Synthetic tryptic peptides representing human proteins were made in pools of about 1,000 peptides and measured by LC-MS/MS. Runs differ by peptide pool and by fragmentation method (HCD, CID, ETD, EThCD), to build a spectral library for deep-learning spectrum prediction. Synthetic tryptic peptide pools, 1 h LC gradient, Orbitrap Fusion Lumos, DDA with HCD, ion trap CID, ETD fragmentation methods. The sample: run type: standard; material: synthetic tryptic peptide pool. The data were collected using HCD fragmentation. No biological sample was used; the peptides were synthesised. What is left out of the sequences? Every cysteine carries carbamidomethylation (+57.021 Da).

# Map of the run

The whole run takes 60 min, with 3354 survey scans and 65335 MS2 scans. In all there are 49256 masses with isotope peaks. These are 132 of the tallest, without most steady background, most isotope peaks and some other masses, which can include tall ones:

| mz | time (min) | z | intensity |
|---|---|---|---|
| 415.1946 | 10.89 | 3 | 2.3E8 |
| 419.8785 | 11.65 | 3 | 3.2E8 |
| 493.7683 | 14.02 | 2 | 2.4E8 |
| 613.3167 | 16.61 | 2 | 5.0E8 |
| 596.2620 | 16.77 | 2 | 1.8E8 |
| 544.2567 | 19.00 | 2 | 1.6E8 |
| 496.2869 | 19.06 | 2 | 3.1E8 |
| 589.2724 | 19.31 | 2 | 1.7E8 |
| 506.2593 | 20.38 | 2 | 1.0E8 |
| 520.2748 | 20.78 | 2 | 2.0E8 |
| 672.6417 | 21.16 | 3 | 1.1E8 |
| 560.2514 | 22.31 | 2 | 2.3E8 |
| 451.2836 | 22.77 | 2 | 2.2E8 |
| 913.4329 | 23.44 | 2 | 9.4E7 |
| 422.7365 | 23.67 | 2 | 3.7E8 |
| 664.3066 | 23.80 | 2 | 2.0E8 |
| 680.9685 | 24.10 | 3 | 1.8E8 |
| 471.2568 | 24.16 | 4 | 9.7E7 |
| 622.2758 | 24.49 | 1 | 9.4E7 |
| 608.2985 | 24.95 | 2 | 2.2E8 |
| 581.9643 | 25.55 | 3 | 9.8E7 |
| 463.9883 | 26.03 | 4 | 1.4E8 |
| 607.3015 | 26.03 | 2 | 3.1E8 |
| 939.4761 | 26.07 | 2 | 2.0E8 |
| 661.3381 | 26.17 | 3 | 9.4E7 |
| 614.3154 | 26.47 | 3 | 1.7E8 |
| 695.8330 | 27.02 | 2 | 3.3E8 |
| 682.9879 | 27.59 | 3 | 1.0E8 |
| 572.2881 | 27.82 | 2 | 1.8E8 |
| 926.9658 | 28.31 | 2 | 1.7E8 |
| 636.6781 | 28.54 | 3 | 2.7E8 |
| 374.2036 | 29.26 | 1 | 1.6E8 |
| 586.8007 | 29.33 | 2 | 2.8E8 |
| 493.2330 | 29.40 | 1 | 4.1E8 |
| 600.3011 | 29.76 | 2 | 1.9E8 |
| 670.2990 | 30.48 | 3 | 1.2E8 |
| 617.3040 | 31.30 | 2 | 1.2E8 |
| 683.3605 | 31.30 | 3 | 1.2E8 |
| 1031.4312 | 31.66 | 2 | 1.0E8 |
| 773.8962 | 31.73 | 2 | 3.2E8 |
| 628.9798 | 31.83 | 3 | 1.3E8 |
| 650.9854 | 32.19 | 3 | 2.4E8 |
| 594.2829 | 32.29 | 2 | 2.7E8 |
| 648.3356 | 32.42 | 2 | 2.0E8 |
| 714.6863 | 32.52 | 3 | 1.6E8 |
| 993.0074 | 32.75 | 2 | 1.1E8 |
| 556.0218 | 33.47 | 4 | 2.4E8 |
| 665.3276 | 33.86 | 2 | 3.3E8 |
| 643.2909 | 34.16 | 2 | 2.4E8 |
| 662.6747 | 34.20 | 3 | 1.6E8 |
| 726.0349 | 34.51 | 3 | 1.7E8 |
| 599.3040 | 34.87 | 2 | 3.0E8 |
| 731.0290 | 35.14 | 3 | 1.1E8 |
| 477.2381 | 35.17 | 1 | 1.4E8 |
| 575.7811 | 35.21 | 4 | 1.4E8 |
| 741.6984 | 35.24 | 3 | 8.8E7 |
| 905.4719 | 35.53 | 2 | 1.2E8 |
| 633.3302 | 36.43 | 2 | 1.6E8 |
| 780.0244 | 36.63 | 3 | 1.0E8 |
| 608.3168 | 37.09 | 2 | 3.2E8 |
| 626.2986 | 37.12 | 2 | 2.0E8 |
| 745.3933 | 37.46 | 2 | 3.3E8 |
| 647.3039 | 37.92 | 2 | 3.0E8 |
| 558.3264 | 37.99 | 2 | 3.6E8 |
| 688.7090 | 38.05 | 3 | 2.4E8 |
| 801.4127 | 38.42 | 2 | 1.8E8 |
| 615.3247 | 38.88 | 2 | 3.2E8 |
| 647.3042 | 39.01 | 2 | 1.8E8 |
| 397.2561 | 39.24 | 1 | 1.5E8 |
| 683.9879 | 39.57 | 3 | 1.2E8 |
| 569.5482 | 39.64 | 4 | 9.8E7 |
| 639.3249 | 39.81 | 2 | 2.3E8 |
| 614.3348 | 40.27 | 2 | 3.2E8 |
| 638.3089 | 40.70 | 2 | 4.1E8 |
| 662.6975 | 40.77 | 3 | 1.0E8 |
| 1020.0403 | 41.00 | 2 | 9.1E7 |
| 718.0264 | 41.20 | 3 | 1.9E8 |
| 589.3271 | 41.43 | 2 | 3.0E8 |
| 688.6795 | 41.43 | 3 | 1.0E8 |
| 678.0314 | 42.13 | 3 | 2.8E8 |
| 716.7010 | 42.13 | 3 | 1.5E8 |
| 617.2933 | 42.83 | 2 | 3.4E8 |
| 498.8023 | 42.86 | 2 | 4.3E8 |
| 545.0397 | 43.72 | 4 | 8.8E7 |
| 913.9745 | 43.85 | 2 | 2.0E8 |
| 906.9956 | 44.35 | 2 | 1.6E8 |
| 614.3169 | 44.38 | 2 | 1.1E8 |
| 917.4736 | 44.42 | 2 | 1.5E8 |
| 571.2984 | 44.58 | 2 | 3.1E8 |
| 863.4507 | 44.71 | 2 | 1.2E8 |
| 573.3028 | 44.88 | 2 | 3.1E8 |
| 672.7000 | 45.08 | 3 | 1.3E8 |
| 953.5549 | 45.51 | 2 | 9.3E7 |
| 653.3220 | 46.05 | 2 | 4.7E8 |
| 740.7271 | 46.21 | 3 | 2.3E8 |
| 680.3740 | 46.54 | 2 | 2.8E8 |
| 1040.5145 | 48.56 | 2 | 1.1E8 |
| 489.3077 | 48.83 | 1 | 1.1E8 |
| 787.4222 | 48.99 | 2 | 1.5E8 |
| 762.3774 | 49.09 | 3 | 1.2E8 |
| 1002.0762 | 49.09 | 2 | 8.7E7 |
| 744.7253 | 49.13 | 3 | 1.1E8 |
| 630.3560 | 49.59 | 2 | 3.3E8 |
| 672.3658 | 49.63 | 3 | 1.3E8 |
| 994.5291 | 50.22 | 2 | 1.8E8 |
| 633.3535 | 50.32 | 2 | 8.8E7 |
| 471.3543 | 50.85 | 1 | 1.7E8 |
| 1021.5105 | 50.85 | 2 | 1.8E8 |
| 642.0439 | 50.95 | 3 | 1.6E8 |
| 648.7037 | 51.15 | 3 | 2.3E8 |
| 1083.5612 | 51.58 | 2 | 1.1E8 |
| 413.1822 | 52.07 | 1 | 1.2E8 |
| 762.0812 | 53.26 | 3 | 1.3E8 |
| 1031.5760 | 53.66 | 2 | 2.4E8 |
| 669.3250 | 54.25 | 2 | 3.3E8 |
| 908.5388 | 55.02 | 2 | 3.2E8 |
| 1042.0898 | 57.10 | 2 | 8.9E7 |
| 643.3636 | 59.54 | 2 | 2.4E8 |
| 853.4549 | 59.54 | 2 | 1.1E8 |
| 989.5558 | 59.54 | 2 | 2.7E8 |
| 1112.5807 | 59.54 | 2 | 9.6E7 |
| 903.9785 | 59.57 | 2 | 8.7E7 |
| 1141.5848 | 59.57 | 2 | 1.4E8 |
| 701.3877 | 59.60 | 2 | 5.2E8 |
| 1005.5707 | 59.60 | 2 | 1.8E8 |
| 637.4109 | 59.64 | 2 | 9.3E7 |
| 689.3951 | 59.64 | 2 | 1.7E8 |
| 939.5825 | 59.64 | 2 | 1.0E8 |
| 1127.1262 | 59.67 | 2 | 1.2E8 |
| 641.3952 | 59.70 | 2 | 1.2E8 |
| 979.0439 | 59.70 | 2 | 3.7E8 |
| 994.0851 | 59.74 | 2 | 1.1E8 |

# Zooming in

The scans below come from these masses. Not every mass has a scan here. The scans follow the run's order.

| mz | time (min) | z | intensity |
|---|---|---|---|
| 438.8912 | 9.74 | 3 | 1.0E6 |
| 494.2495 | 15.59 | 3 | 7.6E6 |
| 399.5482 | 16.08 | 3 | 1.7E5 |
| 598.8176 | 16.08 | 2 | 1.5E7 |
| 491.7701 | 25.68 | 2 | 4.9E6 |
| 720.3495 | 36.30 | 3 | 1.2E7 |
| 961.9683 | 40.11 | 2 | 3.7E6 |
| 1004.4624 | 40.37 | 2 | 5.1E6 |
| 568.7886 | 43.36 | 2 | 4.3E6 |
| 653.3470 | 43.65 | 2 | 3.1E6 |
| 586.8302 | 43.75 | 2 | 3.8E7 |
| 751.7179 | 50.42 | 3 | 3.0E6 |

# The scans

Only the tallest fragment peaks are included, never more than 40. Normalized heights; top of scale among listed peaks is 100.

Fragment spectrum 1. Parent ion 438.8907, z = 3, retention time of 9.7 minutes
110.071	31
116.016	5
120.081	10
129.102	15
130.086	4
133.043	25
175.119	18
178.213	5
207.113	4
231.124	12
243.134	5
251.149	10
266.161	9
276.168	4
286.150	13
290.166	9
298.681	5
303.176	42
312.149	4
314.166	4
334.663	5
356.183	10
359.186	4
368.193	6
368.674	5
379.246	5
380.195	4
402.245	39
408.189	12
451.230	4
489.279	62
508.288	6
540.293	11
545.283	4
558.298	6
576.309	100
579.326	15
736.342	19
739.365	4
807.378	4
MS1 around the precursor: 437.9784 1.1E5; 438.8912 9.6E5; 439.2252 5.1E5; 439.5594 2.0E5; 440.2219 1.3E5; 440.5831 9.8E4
Proposed peptide: KHLEACSSVQR, near certain
Peaks accounted for:
- imm H, 110.071
- imm C(cam), 133.043
- y1, 175.119
- internal LE, 243.134
- internal HL, 251.149
- b2, 266.161
- y2-NH3, 286.150
- b5 2+, 290.166
- y2, 303.176
- internal LEA, 314.166
- y6 2+, 368.674
- b3, 379.246
- internal HLE, 380.195
- y3, 402.245
- internal HLEA, 451.230
- y4, 489.279
- b4, 508.288
- y5-H2O, 558.298
- y5, 576.309
- b5, 579.326
- y6, 736.342
- b6, 739.365
- y7, 807.378

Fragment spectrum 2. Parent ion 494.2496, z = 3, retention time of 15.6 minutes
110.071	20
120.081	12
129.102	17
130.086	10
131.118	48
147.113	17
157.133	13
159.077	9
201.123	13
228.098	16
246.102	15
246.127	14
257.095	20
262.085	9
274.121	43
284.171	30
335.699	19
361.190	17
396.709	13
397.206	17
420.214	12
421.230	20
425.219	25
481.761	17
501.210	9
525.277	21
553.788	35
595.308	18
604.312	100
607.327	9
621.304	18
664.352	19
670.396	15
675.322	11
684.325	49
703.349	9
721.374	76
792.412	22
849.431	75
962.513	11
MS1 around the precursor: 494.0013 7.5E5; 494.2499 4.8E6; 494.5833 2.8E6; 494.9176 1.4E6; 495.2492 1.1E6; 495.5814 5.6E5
Proposed peptide: LCTGSLGAGGSVHHK, near certain
Peaks accounted for:
- imm H, 110.071
- y1-H2O, 129.102
- y1-NH3, 130.086
- y1, 147.113
- internal TG, 159.077
- internal SL, 201.123
- a2, 246.127
- internal CT, 262.085
- b2, 274.121
- y2, 284.171
- y7 2+, 361.190
- y8 2+, 396.709
- y3, 421.230
- y9 2+, 425.219
- y10 2+, 481.761
- b5-H2O, 501.210
- y11 2+, 525.277
- y12 2+, 553.788
- y13-H2O 2+, 595.308
- y13 2+, 604.312
- y5, 607.327
- y6, 664.352
- y14-H2O 2+, 675.322
- y14 2+, 684.325
- y7, 721.374
- y8, 792.412
- y9, 849.431
- y10, 962.513

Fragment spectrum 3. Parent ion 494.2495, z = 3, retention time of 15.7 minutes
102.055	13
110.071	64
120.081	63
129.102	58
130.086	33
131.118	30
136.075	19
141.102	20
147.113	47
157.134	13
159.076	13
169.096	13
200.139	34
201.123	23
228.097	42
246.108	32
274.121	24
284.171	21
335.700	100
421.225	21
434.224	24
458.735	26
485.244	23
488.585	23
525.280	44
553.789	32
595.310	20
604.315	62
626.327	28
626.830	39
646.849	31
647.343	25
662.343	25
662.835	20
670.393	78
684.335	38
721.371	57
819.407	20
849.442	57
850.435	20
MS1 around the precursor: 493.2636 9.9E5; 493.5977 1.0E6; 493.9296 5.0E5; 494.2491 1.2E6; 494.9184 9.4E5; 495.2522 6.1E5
Same precursor as scan 2 and at about the same time. Shared peaks include that scan's y2, y3, y7, y9, y11 2+, y12 2+, y13 2+ and y14 2+.
Proposed peptide: LCTGSLGAGGSVHHK, near certain
Peaks accounted for:
- imm H, 110.071
- y1-H2O, 129.102
- y1-NH3, 130.086
- y1, 147.113
- internal TG, 159.076
- internal SL, 201.123
- internal TGS-H2O, 228.097
- internal TGS, 246.108
- b2, 274.121
- y2, 284.171
- y3, 421.225
- precursor-NH3 3+, 488.585
- y11 2+, 525.280
- y12 2+, 553.789
- y13-H2O 2+, 595.310
- y13 2+, 604.315
- y6-NH3, 647.343
- y14 2+, 684.335
- y7, 721.371
- y9, 849.442
- y9 isotope, 850.435

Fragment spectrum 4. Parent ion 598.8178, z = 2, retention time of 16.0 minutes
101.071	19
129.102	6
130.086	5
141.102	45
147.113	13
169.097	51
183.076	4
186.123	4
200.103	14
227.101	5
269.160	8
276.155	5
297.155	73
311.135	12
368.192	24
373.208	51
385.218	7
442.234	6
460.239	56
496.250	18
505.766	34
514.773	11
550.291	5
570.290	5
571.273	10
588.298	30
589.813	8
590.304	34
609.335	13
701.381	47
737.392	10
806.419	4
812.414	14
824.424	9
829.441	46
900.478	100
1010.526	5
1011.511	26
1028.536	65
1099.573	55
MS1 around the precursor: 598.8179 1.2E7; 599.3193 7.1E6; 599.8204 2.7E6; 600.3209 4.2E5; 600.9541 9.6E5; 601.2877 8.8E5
Proposed peptide: PAQAQLQSPEK, near certain
Peaks accounted for:
- imm Q, 101.071
- y1-H2O, 129.102
- y1-NH3, 130.086
- a2, 141.102
- y1, 147.113
- b2, 169.097
- internal AQ, 200.103
- internal PE, 227.101
- a3, 269.160
- y2, 276.155
- b3, 297.155
- b4, 368.192
- y3, 373.208
- y4-H2O, 442.234
- y4, 460.239
- b5, 496.250
- y9-H2O 2+, 505.766
- y9 2+, 514.773
- y10 2+, 550.291
- y5-H2O, 570.290
- y5-NH3, 571.273
- y5, 588.298
- precursor-H2O 2+, 589.813
- precursor-NH3 2+, 590.304
- b6, 609.335
- y6, 701.381
- b7, 737.392
- b8-H2O, 806.419
- y7-NH3, 812.414
- b8, 824.424
- y7, 829.441
- y8, 900.478
- y9-H2O, 1010.526
- y9-NH3, 1011.511
- y9, 1028.536
- y10, 1099.573

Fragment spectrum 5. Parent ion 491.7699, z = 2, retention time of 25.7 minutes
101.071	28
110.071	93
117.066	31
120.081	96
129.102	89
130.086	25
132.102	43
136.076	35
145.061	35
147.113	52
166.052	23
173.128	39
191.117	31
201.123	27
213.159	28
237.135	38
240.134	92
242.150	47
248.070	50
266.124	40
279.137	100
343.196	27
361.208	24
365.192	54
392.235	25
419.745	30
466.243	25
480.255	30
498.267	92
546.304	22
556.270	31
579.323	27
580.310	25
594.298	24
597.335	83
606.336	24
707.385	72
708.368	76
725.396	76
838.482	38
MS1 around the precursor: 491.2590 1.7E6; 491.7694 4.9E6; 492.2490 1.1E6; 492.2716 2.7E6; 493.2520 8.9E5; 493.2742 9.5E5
Proposed peptide: GSLQVHQTL, near certain
Peaks accounted for:
- imm Q, 101.071
- imm H, 110.071
- a2, 117.066
- y1, 132.102
- b2, 145.061
- internal SL-CO, 173.128
- internal SL, 201.123
- internal VH, 237.135
- b3-H2O, 240.134
- internal LQ, 242.150
- internal HQ, 266.124
- y3-H2O, 343.196
- y3, 361.208
- internal QVH, 365.192
- y7 2+, 419.745
- internal VHQT, 466.243
- y4-H2O, 480.255
- y4, 498.267
- y5-H2O, 579.323
- y5-NH3, 580.310
- y5, 597.335
- y6-H2O, 707.385
- y6-NH3, 708.368
- y6, 725.396
- y7, 838.482

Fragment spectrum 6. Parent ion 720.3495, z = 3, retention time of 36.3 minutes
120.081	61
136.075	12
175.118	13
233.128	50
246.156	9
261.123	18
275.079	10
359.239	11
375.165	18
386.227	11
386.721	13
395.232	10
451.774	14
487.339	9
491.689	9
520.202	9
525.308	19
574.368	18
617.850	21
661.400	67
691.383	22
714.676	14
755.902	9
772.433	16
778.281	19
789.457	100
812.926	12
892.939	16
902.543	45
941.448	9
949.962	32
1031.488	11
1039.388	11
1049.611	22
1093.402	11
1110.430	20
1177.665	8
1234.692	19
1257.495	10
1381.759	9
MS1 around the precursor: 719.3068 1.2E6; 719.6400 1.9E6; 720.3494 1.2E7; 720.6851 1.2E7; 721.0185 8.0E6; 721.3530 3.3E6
Proposed peptide: PYNCNEFGGAFIQSSKLAR, near certain
Peaks accounted for:
- imm F, 120.081
- imm Y, 136.075
- y1, 175.118
- a2, 233.128
- y2, 246.156
- b2, 261.123
- internal NC, 275.079
- y3, 359.239
- b3, 375.165
- y7-H2O 2+, 386.227
- y7-NH3 2+, 386.721
- y7 2+, 395.232
- y8 2+, 451.774
- y4, 487.339
- y9 2+, 525.308
- y5, 574.368
- y12 2+, 617.850
- y6, 661.400
- y13 2+, 691.383
- precursor-NH3 3+, 714.676
- y14 2+, 755.902
- y7-NH3, 772.433
- b6, 778.281
- y7, 789.457
- y15 2+, 812.926
- y16 2+, 892.939
- y8, 902.543
- y17-NH3 2+, 941.448
- y17 2+, 949.962
- y18 2+, 1031.488
- b9, 1039.388
- y9, 1049.611
- b10-NH3, 1093.402
- b10, 1110.430
- y11, 1177.665
- y12, 1234.692
- b11, 1257.495
- y13, 1381.759

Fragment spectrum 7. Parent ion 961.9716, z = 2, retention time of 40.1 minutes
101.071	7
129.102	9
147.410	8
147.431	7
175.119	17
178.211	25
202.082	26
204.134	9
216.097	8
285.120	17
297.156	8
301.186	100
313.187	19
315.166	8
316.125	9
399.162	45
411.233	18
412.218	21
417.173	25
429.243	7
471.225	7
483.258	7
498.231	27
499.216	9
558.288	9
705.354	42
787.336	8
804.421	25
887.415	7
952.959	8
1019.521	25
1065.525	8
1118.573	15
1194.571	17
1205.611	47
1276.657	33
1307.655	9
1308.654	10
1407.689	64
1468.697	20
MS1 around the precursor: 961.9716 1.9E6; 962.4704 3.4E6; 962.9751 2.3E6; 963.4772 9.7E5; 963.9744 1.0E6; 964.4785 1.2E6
Proposed peptide: SNTNVMASVNTVFEQPGK, near certain
Peaks accounted for:
- imm Q, 101.071
- y1-H2O, 129.102
- b2, 202.082
- y2, 204.134
- internal NT, 216.097
- b3-H2O, 285.120
- internal TNV-H2O, 297.156
- y3, 301.186
- internal TNV, 315.166
- b4-H2O, 399.162
- y4-H2O, 411.233
- y4-NH3, 412.218
- b4, 417.173
- y4, 429.243
- b5-H2O, 498.231
- b5-NH3, 499.216
- y5, 558.288
- y6, 705.354
- b8-H2O, 787.336
- y7, 804.421
- precursor-H2O 2+, 952.959
- y9, 1019.521
- y10, 1118.573
- y11, 1205.611
- y12, 1276.657
- y13, 1407.689

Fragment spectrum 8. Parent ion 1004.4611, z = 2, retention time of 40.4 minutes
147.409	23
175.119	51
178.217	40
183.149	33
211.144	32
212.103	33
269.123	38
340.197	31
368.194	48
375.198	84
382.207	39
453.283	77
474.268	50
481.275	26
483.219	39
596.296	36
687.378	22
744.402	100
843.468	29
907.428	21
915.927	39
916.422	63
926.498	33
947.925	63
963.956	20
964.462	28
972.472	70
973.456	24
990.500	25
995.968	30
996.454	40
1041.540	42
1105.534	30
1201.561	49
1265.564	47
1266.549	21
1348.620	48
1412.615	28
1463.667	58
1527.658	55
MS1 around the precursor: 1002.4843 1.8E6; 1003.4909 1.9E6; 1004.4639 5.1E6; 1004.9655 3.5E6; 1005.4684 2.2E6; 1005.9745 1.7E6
Proposed peptide: LPNGVDFCDM[Oxidation]VGNVVRAE, very likely
Peaks accounted for:
- a2, 183.149
- b2, 211.144
- internal PN, 212.103
- internal PNG, 269.123
- internal PNGV, 368.194
- y3, 375.198
- b4, 382.207
- a5, 453.283
- y4, 474.268
- b5, 481.275
- internal PNGVD, 483.219
- b6, 596.296
- y6, 687.378
- y7, 744.402
- y8, 843.468
- y17-CH4SO 2+, 915.927
- y17-CH4SO 2+ isotope, 916.422
- y9-CH4SO, 926.498
- y17 2+, 947.925
- precursor-CH4SO 2+, 972.472
- y9, 990.500
- precursor-NH3 2+, 995.968
- precursor-NH3 2+ isotope, 996.454
- y10-CH4SO, 1041.540
- y10, 1105.534
- y11-CH4SO, 1201.561
- y11, 1265.564
- y11 isotope, 1266.549
- y12-CH4SO, 1348.620
- y12, 1412.615
- y13-CH4SO, 1463.667
- y13, 1527.658

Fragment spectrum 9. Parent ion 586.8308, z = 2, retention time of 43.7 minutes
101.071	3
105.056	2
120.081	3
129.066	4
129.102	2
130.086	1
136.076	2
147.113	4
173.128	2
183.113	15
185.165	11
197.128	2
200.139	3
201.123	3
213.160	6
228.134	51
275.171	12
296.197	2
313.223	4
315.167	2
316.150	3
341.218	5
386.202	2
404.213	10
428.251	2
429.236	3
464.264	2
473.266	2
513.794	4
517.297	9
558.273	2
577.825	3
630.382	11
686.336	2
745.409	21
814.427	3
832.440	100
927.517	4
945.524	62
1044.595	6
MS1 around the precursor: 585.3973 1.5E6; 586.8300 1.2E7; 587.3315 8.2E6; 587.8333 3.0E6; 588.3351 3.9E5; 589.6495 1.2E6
Proposed peptide: QVLSDLLEGAK, near certain
Peaks accounted for:
- a1, 101.071
- internal GA, 129.066
- y1-H2O, 129.102
- y1-NH3, 130.086
- y1, 147.113
- internal VL-CO, 185.165
- a2, 200.139
- y2-NH3, 201.123
- internal VL, 213.160
- b2, 228.134
- y3, 275.171
- a3, 313.223
- internal LSD, 316.150
- b3, 341.218
- y4-H2O, 386.202
- y4, 404.213
- b4, 428.251
- internal LSDL, 429.236
- y9-H2O 2+, 464.264
- y9 2+, 473.266
- y10-H2O 2+, 513.794
- y5, 517.297
- precursor-H2O 2+, 577.825
- y6, 630.382
- y7, 745.409
- y8-H2O, 814.427
- y8, 832.440
- y9-H2O, 927.517
- y9, 945.524
- y10, 1044.595

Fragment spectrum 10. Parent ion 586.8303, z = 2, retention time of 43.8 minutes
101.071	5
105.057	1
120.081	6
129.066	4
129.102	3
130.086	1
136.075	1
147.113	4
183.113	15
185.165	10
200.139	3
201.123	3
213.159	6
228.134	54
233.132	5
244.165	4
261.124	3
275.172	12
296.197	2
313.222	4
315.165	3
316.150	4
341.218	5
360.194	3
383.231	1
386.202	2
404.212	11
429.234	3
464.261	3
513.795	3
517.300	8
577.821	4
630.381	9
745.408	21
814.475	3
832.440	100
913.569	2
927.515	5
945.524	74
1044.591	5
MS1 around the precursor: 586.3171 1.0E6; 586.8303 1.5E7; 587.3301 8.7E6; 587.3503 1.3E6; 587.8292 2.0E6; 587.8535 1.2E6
The same precursor as scan 9 and at about the same time. Recurring here: that scan's y3, y4, y5, y6, y7, y8, y9 and y10.
Proposed peptide: QVLSDLLEGAK, near certain
Peaks accounted for:
- a1, 101.071
- internal GA, 129.066
- y1-H2O, 129.102
- y1-NH3, 130.086
- y1, 147.113
- internal VL-CO, 185.165
- a2, 200.139
- y2-NH3, 201.123
- internal VL, 213.159
- b2, 228.134
- y3, 275.172
- a3, 313.222
- internal LSD, 316.150
- b3, 341.218
- y4-H2O, 386.202
- y4, 404.212
- internal LSDL, 429.234
- y9-H2O 2+, 464.261
- y10-H2O 2+, 513.795
- y5, 517.300
- precursor-H2O 2+, 577.821
- y6, 630.381
- y7, 745.408
- y8, 832.440
- y9-H2O, 927.515
- y9, 945.524
- y10, 1044.591

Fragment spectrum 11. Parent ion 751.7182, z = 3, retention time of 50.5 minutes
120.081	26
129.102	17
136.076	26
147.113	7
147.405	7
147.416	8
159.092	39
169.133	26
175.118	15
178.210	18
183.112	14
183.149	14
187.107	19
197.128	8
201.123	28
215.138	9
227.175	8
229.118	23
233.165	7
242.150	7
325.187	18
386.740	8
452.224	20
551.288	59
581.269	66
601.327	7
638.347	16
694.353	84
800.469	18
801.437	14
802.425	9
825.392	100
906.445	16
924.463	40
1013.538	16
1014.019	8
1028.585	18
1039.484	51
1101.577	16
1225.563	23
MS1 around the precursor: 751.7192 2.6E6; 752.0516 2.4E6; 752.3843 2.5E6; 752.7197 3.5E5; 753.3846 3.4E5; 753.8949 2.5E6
Proposed peptide: LDPVQKALYWDVMLENYR, near certain
Peaks accounted for:
- imm Y, 136.076
- imm W, 159.092
- internal PV-CO, 169.133
- y1, 175.118
- internal PV, 197.128
- a2, 201.123
- b2, 229.118
- internal PVQ, 325.187
- y3, 452.224
- y4, 581.269
- y5, 694.353
- y6, 825.392
- y7-H2O, 906.445
- y7, 924.463
- b9, 1028.585
- y8, 1039.484
- y9, 1225.563

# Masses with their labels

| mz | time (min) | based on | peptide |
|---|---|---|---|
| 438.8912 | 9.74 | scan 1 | KHLEACSSVQR |
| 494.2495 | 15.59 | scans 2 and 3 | LCTGSLGAGGSVHHK |
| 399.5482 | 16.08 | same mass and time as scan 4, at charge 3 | PAQAQLQSPEK |
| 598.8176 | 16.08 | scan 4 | PAQAQLQSPEK |
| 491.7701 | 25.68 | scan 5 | GSLQVHQTL |
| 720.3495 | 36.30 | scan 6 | PYNCNEFGGAFIQSSKLAR |
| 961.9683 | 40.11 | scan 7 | SNTNVMASVNTVFEQPGK |
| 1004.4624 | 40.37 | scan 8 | LPNGVDFCDM[Oxidation]VGNVVRAE |
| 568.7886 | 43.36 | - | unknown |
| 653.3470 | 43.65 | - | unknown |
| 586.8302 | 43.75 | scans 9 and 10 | QVLSDLLEGAK |
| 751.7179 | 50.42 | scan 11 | LDPVQKALYWDVMLENYR |